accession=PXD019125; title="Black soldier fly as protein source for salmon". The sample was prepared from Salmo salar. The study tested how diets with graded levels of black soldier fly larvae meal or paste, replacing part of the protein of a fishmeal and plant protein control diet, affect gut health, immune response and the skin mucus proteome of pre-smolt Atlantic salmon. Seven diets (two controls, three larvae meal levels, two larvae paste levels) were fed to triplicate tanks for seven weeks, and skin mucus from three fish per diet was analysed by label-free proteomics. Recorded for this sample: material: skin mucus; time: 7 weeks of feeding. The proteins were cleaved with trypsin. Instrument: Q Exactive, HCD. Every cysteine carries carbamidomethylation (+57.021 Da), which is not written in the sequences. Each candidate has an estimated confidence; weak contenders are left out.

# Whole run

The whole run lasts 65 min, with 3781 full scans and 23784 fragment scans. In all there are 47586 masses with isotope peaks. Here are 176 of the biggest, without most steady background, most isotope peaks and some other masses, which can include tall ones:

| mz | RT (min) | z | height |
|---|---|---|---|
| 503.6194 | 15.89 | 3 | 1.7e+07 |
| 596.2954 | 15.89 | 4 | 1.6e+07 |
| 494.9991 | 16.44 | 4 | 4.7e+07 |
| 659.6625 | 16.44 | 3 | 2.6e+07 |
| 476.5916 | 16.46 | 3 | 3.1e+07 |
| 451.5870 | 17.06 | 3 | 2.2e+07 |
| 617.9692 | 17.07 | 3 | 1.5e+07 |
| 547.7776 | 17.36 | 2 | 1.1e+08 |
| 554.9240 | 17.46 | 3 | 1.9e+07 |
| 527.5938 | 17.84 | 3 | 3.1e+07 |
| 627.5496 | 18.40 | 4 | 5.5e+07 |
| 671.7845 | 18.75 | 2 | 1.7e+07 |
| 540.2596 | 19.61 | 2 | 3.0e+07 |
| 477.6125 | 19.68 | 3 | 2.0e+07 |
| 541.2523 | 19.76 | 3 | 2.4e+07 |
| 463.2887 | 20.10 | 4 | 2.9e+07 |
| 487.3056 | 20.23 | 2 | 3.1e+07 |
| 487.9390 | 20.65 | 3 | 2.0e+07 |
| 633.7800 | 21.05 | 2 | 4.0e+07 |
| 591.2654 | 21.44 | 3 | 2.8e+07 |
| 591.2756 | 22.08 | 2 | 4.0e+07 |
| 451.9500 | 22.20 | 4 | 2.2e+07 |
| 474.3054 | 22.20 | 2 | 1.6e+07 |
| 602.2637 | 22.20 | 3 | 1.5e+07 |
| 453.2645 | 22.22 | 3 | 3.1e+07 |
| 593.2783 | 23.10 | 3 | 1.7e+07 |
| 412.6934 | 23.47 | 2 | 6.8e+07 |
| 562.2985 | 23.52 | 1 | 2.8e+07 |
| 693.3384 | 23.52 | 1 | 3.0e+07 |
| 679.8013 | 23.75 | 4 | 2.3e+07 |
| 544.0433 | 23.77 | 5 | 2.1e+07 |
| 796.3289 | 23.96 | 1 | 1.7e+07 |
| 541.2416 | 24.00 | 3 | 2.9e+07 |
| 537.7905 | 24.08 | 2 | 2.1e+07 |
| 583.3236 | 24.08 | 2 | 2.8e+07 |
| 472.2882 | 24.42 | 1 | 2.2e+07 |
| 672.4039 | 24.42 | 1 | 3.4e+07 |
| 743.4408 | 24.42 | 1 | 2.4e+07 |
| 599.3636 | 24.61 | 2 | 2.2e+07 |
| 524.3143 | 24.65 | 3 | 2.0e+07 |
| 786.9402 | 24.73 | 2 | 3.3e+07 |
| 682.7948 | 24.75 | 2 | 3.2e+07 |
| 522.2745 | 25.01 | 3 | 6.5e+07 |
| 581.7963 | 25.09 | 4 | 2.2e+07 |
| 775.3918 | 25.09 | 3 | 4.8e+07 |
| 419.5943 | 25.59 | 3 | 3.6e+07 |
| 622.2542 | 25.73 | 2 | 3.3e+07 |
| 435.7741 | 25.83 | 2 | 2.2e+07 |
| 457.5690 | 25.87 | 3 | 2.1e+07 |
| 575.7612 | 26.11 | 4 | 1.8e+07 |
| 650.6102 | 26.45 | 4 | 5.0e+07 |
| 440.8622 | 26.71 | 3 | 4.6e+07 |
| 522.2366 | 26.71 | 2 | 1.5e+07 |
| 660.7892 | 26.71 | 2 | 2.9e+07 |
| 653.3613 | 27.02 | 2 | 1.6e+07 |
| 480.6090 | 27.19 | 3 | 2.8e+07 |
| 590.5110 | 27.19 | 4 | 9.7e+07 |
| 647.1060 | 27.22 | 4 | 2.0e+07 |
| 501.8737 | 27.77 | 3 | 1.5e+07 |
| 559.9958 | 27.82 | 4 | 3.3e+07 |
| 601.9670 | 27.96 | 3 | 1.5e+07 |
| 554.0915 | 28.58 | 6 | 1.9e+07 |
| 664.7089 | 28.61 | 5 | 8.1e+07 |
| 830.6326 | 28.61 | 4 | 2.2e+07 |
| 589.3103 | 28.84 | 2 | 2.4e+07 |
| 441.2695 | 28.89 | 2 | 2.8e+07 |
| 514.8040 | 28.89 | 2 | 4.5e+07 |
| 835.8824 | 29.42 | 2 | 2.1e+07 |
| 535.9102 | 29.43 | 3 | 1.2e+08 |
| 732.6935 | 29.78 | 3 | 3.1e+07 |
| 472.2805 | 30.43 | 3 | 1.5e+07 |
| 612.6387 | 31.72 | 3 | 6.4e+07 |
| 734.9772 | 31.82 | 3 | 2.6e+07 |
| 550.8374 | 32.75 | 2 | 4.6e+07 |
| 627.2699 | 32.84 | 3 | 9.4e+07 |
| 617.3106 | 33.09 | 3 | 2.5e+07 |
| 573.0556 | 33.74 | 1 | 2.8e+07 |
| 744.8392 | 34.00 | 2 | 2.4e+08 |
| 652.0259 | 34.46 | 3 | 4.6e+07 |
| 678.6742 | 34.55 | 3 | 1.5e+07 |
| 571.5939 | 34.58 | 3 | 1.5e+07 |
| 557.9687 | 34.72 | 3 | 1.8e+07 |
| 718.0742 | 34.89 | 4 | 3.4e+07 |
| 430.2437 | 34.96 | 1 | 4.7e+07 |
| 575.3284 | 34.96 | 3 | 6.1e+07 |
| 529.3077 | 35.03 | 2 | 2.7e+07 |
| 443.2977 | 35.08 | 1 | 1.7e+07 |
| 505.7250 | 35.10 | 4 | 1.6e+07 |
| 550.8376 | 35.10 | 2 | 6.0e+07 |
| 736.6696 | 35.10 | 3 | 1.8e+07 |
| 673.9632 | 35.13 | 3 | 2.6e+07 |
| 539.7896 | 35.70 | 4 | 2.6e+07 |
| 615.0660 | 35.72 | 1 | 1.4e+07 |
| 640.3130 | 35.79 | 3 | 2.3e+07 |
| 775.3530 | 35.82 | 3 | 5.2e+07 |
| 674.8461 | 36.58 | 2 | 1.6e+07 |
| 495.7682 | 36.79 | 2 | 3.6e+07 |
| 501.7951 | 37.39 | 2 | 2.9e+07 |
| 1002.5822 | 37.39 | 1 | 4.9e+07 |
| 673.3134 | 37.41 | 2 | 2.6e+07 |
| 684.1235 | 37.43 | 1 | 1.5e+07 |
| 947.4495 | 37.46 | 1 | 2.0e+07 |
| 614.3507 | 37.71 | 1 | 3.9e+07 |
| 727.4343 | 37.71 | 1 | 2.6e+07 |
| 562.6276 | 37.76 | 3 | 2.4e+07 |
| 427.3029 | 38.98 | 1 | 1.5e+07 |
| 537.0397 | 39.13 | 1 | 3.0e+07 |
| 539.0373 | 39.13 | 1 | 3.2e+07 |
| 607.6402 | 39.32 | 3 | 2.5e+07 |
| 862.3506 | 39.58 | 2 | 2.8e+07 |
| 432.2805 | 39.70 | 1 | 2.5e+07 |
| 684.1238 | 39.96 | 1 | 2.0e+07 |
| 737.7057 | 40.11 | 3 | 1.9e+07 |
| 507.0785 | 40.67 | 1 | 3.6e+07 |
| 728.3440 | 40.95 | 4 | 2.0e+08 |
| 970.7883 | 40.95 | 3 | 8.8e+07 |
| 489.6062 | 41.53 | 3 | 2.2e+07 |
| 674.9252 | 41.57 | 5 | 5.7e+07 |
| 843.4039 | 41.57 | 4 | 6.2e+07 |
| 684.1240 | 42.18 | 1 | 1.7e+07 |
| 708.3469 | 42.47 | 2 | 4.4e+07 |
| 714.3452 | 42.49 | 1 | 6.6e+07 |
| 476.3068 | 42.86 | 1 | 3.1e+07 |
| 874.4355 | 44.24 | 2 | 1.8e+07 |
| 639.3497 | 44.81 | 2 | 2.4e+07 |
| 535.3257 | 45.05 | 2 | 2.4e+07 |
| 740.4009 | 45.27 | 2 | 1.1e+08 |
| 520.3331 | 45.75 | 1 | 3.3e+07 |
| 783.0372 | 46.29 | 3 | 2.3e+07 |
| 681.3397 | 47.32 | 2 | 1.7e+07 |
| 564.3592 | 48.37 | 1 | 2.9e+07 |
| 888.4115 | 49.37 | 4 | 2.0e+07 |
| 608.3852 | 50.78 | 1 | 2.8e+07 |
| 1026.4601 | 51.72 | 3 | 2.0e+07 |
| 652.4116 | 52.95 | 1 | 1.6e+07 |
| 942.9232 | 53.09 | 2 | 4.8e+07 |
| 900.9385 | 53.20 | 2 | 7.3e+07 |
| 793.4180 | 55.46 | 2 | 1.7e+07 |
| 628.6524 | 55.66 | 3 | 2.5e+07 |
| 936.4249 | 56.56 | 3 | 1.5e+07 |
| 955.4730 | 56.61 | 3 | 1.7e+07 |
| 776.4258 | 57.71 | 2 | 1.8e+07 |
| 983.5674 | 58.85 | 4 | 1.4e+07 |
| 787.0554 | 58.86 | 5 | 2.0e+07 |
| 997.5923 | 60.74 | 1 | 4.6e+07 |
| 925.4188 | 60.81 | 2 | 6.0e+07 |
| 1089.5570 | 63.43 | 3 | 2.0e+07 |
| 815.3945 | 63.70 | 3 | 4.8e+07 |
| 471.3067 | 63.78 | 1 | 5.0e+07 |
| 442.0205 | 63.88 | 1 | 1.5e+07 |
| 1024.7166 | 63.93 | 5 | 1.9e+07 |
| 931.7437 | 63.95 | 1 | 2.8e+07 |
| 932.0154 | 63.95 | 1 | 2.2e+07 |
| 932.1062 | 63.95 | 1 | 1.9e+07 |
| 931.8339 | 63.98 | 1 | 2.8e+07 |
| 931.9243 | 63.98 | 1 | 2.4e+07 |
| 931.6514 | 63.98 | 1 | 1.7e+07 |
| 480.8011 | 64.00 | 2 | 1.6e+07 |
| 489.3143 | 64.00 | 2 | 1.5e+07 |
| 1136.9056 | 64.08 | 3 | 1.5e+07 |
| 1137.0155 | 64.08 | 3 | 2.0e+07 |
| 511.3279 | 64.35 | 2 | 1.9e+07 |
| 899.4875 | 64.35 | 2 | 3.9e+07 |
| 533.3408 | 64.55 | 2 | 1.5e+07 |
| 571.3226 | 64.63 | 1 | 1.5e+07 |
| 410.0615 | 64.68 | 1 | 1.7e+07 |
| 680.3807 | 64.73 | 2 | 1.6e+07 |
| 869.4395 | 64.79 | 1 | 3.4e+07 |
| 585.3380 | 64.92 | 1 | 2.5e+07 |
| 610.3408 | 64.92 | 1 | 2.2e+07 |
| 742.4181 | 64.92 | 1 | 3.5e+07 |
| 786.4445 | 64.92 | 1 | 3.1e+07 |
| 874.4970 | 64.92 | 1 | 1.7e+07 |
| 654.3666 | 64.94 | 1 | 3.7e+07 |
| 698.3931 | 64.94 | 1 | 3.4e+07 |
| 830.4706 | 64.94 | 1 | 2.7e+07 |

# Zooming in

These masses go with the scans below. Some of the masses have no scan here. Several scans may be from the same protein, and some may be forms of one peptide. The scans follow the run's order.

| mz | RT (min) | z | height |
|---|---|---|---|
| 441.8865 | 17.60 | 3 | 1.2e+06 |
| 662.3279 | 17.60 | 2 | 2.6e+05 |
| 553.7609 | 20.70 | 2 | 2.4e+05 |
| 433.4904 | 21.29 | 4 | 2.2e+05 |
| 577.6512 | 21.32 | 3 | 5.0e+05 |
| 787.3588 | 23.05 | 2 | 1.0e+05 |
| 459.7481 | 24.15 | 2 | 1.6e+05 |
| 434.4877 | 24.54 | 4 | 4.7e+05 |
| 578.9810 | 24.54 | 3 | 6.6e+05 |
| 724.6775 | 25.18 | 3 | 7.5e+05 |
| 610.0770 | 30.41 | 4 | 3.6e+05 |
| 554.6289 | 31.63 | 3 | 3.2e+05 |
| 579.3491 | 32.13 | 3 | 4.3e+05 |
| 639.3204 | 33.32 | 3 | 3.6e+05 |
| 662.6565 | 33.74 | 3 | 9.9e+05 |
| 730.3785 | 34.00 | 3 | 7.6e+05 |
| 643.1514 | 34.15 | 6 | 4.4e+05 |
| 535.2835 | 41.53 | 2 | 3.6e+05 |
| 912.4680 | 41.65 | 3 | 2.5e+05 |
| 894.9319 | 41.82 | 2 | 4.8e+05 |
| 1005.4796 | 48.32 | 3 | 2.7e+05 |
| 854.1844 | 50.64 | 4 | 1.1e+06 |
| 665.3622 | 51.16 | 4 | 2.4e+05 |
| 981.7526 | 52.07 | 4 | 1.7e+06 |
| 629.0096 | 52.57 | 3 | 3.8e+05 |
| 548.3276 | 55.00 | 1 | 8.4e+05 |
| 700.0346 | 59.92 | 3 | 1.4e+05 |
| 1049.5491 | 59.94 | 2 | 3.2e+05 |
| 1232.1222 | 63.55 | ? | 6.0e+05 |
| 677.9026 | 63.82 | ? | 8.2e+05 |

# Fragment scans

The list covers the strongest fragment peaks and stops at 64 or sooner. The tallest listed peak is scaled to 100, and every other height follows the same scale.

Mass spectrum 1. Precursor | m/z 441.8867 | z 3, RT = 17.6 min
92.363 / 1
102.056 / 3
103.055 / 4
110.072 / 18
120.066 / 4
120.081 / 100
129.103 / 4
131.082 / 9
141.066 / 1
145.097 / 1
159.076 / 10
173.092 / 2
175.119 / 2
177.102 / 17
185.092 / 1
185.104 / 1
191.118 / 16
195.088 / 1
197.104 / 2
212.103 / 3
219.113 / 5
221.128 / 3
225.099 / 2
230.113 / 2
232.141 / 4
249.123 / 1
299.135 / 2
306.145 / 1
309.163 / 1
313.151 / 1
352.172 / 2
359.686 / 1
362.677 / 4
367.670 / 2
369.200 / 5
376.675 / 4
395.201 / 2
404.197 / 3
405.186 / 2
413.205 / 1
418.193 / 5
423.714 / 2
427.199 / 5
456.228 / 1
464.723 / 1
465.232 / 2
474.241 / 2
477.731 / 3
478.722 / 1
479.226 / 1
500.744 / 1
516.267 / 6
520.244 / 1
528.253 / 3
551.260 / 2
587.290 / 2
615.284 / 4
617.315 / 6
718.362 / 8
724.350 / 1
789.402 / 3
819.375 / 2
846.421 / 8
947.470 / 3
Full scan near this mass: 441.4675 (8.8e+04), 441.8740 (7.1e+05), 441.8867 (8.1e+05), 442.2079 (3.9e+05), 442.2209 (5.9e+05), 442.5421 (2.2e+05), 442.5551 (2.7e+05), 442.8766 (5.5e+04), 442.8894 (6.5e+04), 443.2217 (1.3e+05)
Rank 1: FASATGATTFHGR
Estimated probability: 99%
Identified fragments:
175.119 y1
232.141 y2
369.200 y3
185.104 y3 2+
516.267 y4
617.315 y5
309.163 y5 2+
718.362 y6
359.686 y6 2+
789.402 y7
395.201 y7 2+
846.421 y8
423.714 y8 2+
947.470 y9
474.241 y9 2+
219.113 b2
306.145 b3
352.172 y3-NH3
465.232 y9-H2O 2+
191.118 a2
131.082 int(AS-CO)
141.066 int(AS-H2O)
145.097 int(AT-CO)
159.076 int(AS)
173.092 int(AT)
195.088 int(HG)
212.103 int(ASA-H2O)
221.128 int(TF-CO)
230.113 int(ASA)
249.123 int(TF)
110.072 immonium H
120.081 immonium F

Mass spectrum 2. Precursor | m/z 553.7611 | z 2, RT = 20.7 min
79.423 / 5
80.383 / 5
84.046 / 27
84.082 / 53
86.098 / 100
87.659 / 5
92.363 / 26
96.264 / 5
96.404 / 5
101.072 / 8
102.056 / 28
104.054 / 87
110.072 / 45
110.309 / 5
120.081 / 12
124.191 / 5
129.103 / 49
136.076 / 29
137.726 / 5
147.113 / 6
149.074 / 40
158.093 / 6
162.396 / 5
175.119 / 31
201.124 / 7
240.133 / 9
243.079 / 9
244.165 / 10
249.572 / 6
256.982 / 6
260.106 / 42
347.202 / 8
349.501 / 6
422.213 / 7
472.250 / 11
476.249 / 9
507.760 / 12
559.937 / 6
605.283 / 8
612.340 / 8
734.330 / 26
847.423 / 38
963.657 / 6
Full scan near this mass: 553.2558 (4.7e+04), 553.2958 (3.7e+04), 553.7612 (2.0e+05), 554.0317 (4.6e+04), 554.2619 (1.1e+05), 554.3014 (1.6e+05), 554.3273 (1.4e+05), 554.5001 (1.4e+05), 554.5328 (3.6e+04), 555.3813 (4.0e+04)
Rank 1: MQLEEEATR
Estimated probability: 99%
Identified fragments:
175.119 y1
347.202 y3
476.249 y4
605.283 y5
734.330 y6
847.423 y7
260.106 b2
158.093 y1-NH3
243.079 b2-NH3
84.046 immonium E-H2O
86.098 immonium L/I
101.072 immonium Q
102.056 immonium E
104.054 immonium M

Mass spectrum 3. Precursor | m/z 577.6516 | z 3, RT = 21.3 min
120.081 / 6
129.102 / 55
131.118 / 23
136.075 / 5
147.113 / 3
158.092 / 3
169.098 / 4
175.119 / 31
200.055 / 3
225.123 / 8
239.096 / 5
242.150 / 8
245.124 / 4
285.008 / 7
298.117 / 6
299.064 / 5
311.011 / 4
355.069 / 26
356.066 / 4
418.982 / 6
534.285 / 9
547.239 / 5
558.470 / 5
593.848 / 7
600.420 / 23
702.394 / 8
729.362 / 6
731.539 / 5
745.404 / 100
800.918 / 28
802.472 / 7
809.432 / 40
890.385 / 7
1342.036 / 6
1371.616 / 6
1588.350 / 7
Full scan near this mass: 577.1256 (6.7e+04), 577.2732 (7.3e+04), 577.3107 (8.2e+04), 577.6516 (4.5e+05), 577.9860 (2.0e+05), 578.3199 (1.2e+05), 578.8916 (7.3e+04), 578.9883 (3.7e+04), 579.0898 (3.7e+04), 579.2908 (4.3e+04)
Rank 1: LQSSEREVSDLALKR
Estimated probability: 90%
Identified fragments:
175.119 y1
600.420 y5
802.472 y7
593.848 y10 2+
745.404 y13 2+
809.432 y14 2+
242.150 b2
158.092 y1-NH3
800.918 y14-NH3 2+
225.123 b2-NH3

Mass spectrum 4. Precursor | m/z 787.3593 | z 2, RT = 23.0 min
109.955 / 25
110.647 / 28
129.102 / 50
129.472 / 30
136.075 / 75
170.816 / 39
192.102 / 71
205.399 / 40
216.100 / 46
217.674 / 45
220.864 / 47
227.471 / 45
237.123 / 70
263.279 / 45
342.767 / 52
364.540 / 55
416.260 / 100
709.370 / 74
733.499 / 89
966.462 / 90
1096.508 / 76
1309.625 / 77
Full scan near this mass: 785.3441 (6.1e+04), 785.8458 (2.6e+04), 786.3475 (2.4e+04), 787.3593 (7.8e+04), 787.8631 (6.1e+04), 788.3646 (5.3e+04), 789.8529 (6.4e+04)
Rank 1: YTSQQEEYEAAVR
Estimated probability: 90%
Identified fragments:
416.260 y4
966.462 y8
1309.625 y11
237.123 a2
136.075 immonium Y

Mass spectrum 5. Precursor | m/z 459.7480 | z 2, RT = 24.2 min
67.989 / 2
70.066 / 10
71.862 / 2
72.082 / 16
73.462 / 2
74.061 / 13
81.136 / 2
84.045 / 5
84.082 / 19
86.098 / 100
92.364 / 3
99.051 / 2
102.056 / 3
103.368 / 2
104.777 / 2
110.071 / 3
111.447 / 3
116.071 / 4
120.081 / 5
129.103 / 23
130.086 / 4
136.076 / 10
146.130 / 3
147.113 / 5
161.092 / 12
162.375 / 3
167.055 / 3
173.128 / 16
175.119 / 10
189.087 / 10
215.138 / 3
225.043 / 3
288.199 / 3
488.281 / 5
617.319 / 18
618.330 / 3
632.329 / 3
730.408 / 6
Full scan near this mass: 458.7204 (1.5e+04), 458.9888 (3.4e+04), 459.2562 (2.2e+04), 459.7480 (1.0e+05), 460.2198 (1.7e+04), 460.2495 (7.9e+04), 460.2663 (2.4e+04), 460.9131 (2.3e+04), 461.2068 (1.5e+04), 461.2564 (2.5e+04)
Rank 1: TSIEEAIR
Estimated probability: 99%
Identified fragments:
175.119 y1
288.199 y2
488.281 y4
617.319 y5
730.408 y6
189.087 b2
74.061 a1
161.092 a2
84.045 immonium E-H2O
86.098 immonium L/I
102.056 immonium E

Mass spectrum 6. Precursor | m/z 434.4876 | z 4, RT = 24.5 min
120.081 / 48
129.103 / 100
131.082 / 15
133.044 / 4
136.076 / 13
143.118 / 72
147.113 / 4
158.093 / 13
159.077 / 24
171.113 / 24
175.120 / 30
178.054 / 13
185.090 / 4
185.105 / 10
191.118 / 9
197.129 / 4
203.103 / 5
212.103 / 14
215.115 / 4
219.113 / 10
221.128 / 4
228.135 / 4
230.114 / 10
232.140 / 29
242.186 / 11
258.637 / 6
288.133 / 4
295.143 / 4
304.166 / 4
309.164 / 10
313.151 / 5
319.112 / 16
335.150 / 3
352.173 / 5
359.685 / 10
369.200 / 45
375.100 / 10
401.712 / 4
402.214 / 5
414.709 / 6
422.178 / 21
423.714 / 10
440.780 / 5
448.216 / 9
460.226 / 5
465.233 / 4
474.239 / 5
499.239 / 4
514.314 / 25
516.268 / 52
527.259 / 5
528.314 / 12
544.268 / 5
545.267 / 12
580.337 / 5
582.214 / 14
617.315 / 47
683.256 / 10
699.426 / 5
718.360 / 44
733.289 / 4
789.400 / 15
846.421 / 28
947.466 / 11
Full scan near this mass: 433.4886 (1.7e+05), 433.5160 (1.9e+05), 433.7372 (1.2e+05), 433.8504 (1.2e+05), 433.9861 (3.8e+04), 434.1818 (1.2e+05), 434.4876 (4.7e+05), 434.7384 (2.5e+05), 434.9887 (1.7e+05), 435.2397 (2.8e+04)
Relative to scan 1, the neutral mass is about 411.28 Da heavier. Recurring here: scan 1's y5 2+, y6, y6 2+, y7, y8, y8 2+, y9 and y9 2+.
Rank 1: AVLKFASATGATTFHGR
Estimated probability: 99%
Identified fragments:
175.120 y1
232.140 y2
369.200 y3
185.105 y3 2+
516.268 y4
258.637 y4 2+
617.315 y5
309.164 y5 2+
718.360 y6
359.685 y6 2+
789.400 y7
846.421 y8
423.714 y8 2+
947.466 y9
474.239 y9 2+
171.113 b2
158.093 y1-NH3
215.115 y2-NH3
352.173 y3-NH3
499.239 y4-NH3
414.709 y8-H2O 2+
465.233 y9-H2O 2+
544.268 y11-H2O 2+
143.118 a2
131.082 int(AS-CO)
159.077 int(AS)
185.090 int(TT-H2O)
191.118 int(FA-CO)
203.103 int(TT)
212.103 int(ASA-H2O)
219.113 int(FA)
230.114 int(ASA)
242.186 int(LK)
120.081 immonium F

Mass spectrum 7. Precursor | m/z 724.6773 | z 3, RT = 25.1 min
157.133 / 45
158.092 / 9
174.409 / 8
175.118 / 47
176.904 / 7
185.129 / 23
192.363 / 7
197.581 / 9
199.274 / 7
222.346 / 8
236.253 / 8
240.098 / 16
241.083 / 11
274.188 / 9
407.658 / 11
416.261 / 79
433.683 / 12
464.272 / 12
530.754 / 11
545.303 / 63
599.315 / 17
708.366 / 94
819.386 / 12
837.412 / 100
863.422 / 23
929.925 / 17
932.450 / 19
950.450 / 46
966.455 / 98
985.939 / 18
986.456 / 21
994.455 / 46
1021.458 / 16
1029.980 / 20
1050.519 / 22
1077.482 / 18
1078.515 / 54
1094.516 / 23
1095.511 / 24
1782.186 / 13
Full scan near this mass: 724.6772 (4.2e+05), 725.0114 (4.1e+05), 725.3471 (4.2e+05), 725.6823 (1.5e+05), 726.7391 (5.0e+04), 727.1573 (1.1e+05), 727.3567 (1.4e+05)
Rank 1: LAEERYTSQQEEYEAAVR
Estimated probability: 99%
Identified fragments:
175.118 y1
274.188 y2
416.261 y4
545.303 y5
708.366 y6
837.412 y7
966.455 y8
1094.516 y9
929.925 y15 2+
994.455 y16 2+
1029.980 y17 2+
185.129 b2
599.315 b5
863.422 b7
950.450 b8
1078.515 b9
158.092 y1-NH3
1077.482 y9-NH3
985.939 y16-NH3 2+
1021.458 y17-NH3 2+
932.450 b8-H2O
530.754 b9-H2O 2+
157.133 a2
1050.519 a9
1095.511 y9 isotope

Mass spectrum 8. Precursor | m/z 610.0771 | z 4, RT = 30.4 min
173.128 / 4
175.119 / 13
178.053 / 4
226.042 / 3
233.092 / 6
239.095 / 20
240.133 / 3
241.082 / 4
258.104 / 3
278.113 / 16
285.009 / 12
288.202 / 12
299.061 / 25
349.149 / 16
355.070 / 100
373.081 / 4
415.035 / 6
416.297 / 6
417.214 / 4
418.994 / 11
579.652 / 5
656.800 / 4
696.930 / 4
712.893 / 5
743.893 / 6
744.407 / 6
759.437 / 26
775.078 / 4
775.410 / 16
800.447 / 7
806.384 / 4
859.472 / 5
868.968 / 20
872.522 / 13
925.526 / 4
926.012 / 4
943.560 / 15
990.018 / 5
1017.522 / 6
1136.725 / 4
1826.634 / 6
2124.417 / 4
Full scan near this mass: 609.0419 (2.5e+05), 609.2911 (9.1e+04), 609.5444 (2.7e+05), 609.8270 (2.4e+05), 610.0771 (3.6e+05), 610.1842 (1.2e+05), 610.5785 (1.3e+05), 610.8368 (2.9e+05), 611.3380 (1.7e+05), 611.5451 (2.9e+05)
Rank 1: ISEQEIHLVRVDLEKQTNER via the M+1 peak
Estimated probability: 90%
Identified fragments:
175.119 y1
775.410 y6
1017.522 y8
743.893 y12 2+
800.447 y13 2+
868.968 y14 2+
579.652 y14 3+
925.526 y15 2+
990.018 y16 2+
775.078 y19 3+
173.128 a2

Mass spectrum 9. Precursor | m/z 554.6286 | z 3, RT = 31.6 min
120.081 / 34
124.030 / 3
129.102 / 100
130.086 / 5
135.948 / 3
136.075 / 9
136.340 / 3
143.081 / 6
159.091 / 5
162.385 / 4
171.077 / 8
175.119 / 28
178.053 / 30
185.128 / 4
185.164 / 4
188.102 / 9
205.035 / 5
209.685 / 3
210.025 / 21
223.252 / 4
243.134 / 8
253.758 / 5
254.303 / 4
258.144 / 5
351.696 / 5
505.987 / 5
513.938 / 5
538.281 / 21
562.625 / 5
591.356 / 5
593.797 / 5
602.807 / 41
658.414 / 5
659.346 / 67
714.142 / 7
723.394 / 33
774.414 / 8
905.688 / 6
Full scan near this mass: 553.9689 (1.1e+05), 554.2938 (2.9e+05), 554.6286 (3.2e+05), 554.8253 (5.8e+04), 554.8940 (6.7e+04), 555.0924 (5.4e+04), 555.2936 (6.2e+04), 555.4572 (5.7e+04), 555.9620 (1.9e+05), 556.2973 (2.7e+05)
Rank 1: NTKIEMLEEELRR via the M+1 peak
Estimated probability: 99%
Identified fragments:
175.119 y1
351.696 y5 2+
538.281 y8 2+
602.807 y9 2+
659.346 y10 2+
723.394 y11 2+
593.797 y9-H2O 2+
188.102 a2

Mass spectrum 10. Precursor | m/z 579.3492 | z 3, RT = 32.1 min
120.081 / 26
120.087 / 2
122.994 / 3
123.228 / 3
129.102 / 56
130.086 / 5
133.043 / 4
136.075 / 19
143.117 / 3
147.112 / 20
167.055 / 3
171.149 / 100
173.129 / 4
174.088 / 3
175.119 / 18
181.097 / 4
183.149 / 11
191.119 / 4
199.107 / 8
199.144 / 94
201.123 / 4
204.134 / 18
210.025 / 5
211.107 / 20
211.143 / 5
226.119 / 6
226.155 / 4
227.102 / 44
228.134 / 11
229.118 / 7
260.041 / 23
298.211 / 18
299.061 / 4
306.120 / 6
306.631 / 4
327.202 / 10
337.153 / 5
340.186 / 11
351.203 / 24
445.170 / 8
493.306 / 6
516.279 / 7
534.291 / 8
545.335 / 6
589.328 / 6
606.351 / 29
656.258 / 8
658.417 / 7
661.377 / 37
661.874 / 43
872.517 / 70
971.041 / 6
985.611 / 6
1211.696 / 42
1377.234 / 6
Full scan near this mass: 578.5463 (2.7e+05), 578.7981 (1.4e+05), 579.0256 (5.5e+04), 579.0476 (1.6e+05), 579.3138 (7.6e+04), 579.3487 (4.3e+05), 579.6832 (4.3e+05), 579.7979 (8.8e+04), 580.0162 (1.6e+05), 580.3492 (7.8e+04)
Rank 1: VVVVQPELPIKANTTK
Estimated probability: 90%
Identified fragments:
147.112 y1
534.291 y5
872.517 y8
985.611 y9
493.306 y9 2+
1211.696 y11
606.351 y11 2+
199.144 b2
298.211 b3
129.102 y1-H2O
130.086 y1-NH3
516.279 y5-H2O
661.377 y12-H2O 2+
661.874 y12-NH3 2+
171.149 a2
183.149 int(LP-CO)
199.107 int(PE-CO)
211.143 int(LP)
226.119 int(QP)
227.102 int(PE)
228.134 int(VQ)
327.202 int(VVQ)
340.186 int(PEL)

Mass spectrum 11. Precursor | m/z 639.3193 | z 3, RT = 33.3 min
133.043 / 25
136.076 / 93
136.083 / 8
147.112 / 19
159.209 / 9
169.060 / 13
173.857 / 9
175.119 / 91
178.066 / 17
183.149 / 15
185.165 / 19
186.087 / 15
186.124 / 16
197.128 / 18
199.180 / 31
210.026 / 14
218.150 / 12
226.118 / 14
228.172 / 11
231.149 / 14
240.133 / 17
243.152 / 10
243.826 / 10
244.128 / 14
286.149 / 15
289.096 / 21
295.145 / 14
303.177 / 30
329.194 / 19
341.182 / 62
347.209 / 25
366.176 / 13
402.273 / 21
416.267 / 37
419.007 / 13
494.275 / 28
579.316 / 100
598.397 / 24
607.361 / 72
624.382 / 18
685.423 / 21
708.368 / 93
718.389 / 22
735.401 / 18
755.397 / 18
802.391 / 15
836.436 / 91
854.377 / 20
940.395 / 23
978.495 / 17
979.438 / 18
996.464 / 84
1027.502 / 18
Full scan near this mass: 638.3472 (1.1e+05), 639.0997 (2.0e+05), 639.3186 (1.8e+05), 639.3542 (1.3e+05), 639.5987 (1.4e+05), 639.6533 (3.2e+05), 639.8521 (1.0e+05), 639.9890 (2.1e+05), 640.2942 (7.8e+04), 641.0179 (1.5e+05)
Rank 1: KAFFLQGQCQEYLQR
Estimated probability: 99%
Identified fragments:
175.119 y1
303.177 y2
416.267 y3
579.316 y4
708.368 y5
836.436 y6
996.464 y7
347.209 b3
494.275 b4
607.361 b5
286.149 y2-NH3
979.438 y7-NH3
329.194 b3-H2O
718.389 b6-NH3
186.087 int(QG)
289.096 int(QC)
295.145 int(FF)
133.043 immonium C(cam)
136.076 immonium Y

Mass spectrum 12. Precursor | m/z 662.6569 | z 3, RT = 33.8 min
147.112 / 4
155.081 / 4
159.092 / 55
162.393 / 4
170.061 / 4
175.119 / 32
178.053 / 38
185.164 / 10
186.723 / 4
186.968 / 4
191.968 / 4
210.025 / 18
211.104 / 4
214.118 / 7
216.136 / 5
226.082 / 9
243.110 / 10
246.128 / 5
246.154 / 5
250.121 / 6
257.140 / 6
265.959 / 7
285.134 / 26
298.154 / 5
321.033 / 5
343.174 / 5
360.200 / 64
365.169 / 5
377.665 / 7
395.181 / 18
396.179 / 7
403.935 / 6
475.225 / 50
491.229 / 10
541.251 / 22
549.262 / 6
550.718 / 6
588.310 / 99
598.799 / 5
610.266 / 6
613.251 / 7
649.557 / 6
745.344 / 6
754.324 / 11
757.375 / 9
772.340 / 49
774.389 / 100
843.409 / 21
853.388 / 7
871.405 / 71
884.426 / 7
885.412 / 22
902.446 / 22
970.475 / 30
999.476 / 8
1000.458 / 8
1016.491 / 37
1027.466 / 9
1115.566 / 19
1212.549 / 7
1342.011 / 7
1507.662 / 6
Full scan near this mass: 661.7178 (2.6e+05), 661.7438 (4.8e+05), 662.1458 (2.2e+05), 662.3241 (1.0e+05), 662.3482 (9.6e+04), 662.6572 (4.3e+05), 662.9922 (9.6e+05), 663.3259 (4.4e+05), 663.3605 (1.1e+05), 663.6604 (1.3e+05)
Rank 1: HFQQSSGVVNQWIDNAR
Estimated probability: 99%
Identified fragments:
175.119 y1
246.154 y2
360.200 y3
475.225 y4
588.310 y5
774.389 y6
902.446 y7
1016.491 y8
1115.566 y9
285.134 b2
541.251 b4
772.340 b7
871.405 b8
970.475 b9
343.174 y3-NH3
885.412 y7-NH3
395.181 b3-H2O
754.324 b7-H2O
377.665 b7-H2O 2+
853.388 b8-H2O
257.140 a2
843.409 a8
214.118 int(VN)
243.110 int(NQ)
159.092 immonium W

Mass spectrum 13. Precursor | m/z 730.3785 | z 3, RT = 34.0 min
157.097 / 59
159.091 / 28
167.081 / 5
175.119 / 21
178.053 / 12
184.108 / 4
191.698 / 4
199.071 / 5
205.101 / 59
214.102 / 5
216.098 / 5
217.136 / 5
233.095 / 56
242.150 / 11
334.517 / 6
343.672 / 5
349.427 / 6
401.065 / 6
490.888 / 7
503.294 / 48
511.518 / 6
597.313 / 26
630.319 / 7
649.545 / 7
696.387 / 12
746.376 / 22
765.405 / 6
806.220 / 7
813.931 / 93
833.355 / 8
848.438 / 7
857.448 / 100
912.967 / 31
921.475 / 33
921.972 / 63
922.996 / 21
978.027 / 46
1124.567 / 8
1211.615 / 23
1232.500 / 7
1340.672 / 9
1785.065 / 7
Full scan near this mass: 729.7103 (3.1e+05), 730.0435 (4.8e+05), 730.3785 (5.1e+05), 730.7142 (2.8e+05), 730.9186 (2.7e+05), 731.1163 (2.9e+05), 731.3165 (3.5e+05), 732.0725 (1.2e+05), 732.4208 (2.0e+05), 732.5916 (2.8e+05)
Rank 1: TMLQSPATVVRQEGADLQSR via the M+2 peak
Estimated probability: 90%
Identified fragments:
175.119 y1
503.294 y4
746.376 y7
765.405 y14 2+
813.931 y15 2+
857.448 y16 2+
921.475 y17 2+
978.027 y18 2+
233.095 b2
848.438 y16-H2O 2+
912.967 y17-NH3 2+
205.101 a2
216.098 int(QS)
242.150 int(LQ)
921.972 y17 2+ isotope

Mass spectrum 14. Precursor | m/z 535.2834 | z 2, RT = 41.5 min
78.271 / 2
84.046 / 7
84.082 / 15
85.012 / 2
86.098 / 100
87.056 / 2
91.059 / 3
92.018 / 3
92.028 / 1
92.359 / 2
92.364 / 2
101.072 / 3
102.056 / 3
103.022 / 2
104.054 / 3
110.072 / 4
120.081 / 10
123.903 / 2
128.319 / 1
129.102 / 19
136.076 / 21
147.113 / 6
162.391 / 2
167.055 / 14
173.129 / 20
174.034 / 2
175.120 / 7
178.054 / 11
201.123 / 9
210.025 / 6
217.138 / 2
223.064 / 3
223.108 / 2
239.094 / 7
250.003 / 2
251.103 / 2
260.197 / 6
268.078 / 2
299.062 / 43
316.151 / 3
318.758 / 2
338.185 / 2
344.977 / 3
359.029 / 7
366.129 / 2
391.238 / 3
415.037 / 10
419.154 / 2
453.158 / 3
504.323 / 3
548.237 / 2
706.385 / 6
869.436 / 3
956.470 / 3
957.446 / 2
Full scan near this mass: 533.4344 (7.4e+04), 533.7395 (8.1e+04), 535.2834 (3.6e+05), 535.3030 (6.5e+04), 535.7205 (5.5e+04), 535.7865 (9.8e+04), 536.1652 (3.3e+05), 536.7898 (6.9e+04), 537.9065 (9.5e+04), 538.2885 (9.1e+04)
Rank 1: ISYSDLMLK
Estimated probability: 99%
Identified fragments:
147.113 y1
260.197 y2
391.238 y3
504.323 y4
706.385 y6
869.436 y7
956.470 y8
201.123 b2
129.102 y1-H2O
548.237 b5-H2O
173.129 a2
223.108 int(SY-CO)
251.103 int(SY)
316.151 int(SDL)
366.129 int(YSD)
453.158 int(SYSD)
84.082 immonium K-NH3
86.098 immonium L/I
104.054 immonium M
136.076 immonium Y

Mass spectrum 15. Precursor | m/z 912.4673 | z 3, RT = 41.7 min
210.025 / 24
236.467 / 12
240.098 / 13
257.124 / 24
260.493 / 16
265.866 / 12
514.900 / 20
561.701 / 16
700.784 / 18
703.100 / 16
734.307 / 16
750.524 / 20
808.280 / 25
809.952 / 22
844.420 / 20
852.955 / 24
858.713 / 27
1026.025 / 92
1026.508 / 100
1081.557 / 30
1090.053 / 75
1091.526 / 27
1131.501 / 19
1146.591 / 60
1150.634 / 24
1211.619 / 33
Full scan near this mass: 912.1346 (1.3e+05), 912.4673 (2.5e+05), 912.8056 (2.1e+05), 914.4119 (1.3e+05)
Rank 1: SVQQLQSMQSGIISSISGTTQRQNR via the M+1 peak
Estimated probability: 60%
Next best: another sequence or form 40%
Identified fragments:
852.955 y16 2+
1026.025 y19 2+
1090.053 y20 2+
1146.591 y21 2+

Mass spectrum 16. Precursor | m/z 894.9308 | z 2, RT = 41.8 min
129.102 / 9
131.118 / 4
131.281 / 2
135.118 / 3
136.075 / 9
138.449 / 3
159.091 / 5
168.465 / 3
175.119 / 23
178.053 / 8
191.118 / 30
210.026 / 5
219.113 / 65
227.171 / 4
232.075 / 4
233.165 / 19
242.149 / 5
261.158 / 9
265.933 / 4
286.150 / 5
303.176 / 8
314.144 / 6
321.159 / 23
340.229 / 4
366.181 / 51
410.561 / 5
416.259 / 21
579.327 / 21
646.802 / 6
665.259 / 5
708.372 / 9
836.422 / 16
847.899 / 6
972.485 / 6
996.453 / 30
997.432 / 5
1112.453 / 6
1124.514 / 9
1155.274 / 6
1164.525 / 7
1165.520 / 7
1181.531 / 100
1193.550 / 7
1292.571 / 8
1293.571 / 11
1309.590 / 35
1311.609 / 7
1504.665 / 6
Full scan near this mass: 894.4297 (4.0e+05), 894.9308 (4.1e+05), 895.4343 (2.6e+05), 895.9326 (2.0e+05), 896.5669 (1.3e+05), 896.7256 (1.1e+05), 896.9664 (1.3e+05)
Rank 1: AFFLQGQCQEYLQR via the M+1 peak
Estimated probability: 99%
Identified fragments:
175.119 y1
303.176 y2
416.259 y3
579.327 y4
708.372 y5
836.422 y6
996.453 y7
1124.514 y8
1181.531 y9
1309.590 y10
219.113 b2
366.181 b3
286.150 y2-NH3
1292.571 y10-NH3
191.118 a2
233.165 int(FL-CO)
242.149 int(LQ)
261.158 int(FL)
314.144 int(QGQ)
136.075 immonium Y
1293.571 y10-NH3 isotope

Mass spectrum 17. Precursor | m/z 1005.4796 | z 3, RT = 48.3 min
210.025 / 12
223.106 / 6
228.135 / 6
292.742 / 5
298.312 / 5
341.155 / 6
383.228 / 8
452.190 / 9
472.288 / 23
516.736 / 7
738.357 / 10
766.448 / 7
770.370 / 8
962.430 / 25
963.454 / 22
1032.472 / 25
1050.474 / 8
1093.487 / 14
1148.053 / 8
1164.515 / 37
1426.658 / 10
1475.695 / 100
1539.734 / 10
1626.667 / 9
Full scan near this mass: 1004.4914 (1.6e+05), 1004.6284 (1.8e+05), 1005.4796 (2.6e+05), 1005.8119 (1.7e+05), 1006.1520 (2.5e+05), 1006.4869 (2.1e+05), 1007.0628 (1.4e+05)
Rank 1: ADHQPLTEASYVNIPTIAMCNTDSPLR
Estimated probability: 90%
Identified fragments:
472.288 y4
962.430 y8
1093.487 y9
1164.515 y10
1475.695 y13
738.357 y13 2+
452.190 b4
963.454 b9
1050.474 b10
1426.658 b13
1539.734 b14
770.370 b14 2+
228.135 y4-NH3 2+
1032.472 b10-H2O
516.736 b10-H2O 2+
383.228 int(PTIA)

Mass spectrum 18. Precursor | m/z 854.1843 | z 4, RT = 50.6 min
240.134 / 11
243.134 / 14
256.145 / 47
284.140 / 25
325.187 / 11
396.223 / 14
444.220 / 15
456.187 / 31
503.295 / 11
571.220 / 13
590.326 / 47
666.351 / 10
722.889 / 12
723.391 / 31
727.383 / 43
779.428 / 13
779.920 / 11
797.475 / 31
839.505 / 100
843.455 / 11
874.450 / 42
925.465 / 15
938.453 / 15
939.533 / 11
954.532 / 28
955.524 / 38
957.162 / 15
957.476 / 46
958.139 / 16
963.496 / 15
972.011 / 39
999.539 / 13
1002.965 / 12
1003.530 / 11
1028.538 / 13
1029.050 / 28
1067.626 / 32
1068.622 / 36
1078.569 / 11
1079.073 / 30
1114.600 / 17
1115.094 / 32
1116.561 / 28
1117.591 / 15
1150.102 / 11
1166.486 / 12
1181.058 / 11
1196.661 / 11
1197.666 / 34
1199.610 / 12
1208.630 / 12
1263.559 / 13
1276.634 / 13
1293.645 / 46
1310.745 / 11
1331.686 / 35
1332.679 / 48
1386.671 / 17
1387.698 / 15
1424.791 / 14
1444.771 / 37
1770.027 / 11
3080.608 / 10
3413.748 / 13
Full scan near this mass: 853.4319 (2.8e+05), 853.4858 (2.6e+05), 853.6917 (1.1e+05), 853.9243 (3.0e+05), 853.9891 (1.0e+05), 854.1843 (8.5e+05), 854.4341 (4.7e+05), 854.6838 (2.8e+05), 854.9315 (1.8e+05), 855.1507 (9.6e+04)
Rank 1: LIETSPWGDDAATIEQQILSQNKFHSSIQR via the M+1 peak
Estimated probability: 99%
Identified fragments:
503.295 y4
590.326 y5
727.383 y6
243.134 y6 3+
874.450 y7
1331.686 y11
666.351 y11 2+
1444.771 y12
722.889 y12 2+
779.428 y13 2+
843.455 y14 2+
972.011 y16 2+
1028.538 y17 2+
1079.073 y18 2+
1114.600 y19 2+
1150.102 y20 2+
1293.645 y23 2+
1386.671 y24 2+
957.162 y25 3+
963.496 y16-NH3 2+
456.187 int(PWGD)
723.391 y12 2+ isotope
1115.094 y19 2+ isotope
1332.679 y11 isotope

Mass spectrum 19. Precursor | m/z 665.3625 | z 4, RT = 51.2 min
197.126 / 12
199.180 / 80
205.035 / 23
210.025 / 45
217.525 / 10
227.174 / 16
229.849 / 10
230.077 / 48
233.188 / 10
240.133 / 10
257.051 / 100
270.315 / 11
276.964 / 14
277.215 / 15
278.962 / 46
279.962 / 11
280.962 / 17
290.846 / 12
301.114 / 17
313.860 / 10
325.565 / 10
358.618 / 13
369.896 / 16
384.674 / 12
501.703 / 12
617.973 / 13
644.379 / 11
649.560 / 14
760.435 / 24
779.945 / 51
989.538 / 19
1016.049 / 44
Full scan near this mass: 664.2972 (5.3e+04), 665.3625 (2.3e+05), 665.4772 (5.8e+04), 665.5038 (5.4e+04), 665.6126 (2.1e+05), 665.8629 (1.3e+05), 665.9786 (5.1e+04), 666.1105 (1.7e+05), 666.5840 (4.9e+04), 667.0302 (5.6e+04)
Rank 1: LLNDATTEIEKLQSLTQNLTKER
Estimated probability: 60%
Next best: another sequence or form 40%
Identified fragments:
760.435 y6
989.538 y8
779.945 y13 2+
1016.049 y17 2+
227.174 b2
199.180 a2
301.114 int(NDA)

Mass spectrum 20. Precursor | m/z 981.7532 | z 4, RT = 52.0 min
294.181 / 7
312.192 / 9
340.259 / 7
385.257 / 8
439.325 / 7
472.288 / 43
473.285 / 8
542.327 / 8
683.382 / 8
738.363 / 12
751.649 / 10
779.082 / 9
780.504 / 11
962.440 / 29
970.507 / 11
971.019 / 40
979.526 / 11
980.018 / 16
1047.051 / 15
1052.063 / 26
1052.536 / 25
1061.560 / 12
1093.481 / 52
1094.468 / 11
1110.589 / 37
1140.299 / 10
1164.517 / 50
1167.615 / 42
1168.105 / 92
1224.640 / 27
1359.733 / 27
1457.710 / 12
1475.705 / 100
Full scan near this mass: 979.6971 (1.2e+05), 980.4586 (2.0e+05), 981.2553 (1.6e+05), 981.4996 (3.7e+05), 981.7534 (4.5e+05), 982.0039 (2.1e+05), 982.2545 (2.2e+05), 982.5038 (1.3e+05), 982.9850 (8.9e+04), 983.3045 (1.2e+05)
Rank 1: LLIVTDPRADHQPLTEASYVNIPTIAMCNTDSPLR via the M+2 peak
Estimated probability: 80%
Next best: LLIVTDPRADHQPLTEASYVN[+0.9840]IPTIAMCNTDSPLR via the M+1 peak 10%
Identified fragments (best match):
385.257 y3
472.288 y4
962.440 y8
1093.481 y9
1164.517 y10
1475.705 y13
738.363 y13 2+
340.259 b3
439.325 b4
1359.733 b12
979.526 b18 2+
1110.589 b20 2+
1167.615 b21 2+
1457.710 y13-H2O
970.507 b18-H2O 2+
971.019 b18-NH3 2+
1052.063 b19-H2O 2+
1052.536 b19-NH3 2+
294.181 int(PLT-H2O)
312.192 int(PLT)

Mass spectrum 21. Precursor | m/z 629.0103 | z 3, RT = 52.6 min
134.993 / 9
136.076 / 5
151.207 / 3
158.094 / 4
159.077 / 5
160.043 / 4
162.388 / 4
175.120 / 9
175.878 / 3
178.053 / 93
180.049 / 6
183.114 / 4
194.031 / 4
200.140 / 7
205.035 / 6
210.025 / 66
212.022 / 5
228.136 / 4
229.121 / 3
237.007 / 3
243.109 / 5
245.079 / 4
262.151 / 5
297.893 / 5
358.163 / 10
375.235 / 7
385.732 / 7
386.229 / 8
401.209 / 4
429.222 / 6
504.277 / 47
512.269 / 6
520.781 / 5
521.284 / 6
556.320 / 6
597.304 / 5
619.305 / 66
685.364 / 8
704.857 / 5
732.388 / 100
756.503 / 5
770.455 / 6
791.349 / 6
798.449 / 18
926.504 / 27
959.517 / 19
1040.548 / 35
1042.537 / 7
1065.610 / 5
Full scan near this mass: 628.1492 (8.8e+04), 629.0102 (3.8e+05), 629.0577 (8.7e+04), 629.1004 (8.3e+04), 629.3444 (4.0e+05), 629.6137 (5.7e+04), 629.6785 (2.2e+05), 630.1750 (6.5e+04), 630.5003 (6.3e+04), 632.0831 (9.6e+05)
Rank 1: TGQLRELQNIIDEISR
Estimated probability: 99%
Identified fragments:
175.120 y1
262.151 y2
375.235 y3
504.277 y4
619.305 y5
732.388 y6
959.517 y8
159.077 b2
556.320 b5
685.364 b6
798.449 b7
926.504 b8
1040.548 b9
520.781 b9 2+
158.094 y1-NH3
512.269 b9-NH3 2+
770.455 a7
200.140 int(NI-CO)
228.136 int(NI)
243.109 int(QN)
245.079 int(DE)
358.163 int(IDE)
521.284 b9 2+ isotope

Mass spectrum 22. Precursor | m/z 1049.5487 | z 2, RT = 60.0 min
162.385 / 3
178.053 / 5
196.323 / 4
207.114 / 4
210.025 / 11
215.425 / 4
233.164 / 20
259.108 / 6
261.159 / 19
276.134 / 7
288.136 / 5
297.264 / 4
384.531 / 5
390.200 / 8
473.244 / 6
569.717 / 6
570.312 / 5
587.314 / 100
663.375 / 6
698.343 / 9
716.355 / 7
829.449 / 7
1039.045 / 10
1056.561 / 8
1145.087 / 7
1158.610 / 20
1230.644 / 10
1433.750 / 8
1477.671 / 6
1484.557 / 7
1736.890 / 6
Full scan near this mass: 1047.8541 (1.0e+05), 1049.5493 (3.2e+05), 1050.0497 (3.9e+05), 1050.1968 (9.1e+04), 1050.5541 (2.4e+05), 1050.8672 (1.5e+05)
Rank 1: FLEFQYLTGGLLEPGTGQK
Estimated probability: 90%
Identified fragments:
587.314 y6
716.355 y7
829.449 y8
1056.561 y11
1433.750 y14
261.159 b2
390.200 b3
698.343 y7-H2O
570.312 y12-H2O 2+
233.164 a2
276.134 int(FQ)

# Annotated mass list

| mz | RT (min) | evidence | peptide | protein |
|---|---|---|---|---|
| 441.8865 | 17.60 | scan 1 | FASATGATTFHGR | rpsa |
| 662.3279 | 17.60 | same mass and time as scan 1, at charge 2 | FASATGATTFHGR | rpsa |
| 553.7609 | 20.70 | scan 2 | MQLEEEATR | dspa |
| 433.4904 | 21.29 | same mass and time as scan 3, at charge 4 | LQSSEREVSDLALKR | dspa |
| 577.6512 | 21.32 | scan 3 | LQSSEREVSDLALKR | dspa |
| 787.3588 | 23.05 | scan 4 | YTSQQEEYEAAVR | dspa |
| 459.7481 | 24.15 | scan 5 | TSIEEAIR | dspa |
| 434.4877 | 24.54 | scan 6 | AVLKFASATGATTFHGR | rpsa |
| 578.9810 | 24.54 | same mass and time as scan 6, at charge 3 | AVLKFASATGATTFHGR | rpsa |
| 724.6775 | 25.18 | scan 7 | LAEERYTSQQEEYEAAVR | dspa |
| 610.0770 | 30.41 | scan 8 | ISEQEIHLVRVDLEKQTNER via the M+1 peak | dspa |
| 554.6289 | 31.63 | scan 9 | NTKIEMLEEELRR via the M+1 peak | dspa |
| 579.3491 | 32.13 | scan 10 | VVVVQPELPIKANTTK | dspa |
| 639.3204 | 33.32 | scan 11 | KAFFLQGQCQEYLQR | dspa |
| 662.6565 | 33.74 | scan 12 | HFQQSSGVVNQWIDNAR | dspa |
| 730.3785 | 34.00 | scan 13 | TMLQSPATVVRQEGADLQSR via the M+2 peak | dspa |
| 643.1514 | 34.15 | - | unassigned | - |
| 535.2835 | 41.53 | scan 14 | ISYSDLMLK | dspa |
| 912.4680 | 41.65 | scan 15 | SVQQLQSMQSGIISSISGTTQRQNR via the M+1 peak (uncertain) | dspa, if the peptide is right |
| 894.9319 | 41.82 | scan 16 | AFFLQGQCQEYLQR via the M+1 peak | dspa |
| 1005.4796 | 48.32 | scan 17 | ADHQPLTEASYVNIPTIAMCNTDSPLR | rpsa |
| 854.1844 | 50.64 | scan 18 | LIETSPWGDDAATIEQQILSQNKFHSSIQR via the M+1 peak | dspa |
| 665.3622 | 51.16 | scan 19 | LLNDATTEIEKLQSLTQNLTKER (uncertain) | dspa, if the peptide is right |
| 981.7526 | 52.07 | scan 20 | LLIVTDPRADHQPLTEASYVNIPTIAMCNTDSPLR via the M+2 peak (uncertain) | rpsa |
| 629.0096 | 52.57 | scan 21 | TGQLRELQNIIDEISR | dspa |
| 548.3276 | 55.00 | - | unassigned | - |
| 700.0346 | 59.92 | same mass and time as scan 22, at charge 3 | FLEFQYLTGGLLEPGTGQK | dspa |
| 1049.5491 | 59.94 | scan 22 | FLEFQYLTGGLLEPGTGQK | dspa |
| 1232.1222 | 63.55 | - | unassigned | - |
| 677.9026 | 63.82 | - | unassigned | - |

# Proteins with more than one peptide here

- Scans 1, 6, 17 and 20: 4 peptides of Small ribosomal subunit protein uS2 (rpsa, B5DGB6). These scans cover residues 86-102 and 121-155 of its 317 residues.
- Scans 2, 3, 4, 5, 7, 8, 9, 10, 11, 12, 13, 14, 16, 18, 21 and 22: 16 peptides of Desmoplakin isoform X1 (dspa, A0A1S3LXV6). These scans cover residues 110-124, 221-250, 288-303, 658-673, 922-938, 1015-1034, 1063-1075, 1159-1176, 1208-1216, 1406-1425, 1793-1807, 2054-2062 and 2603-2629 of its 2742 residues. Scans 15 and 19 may belong here too.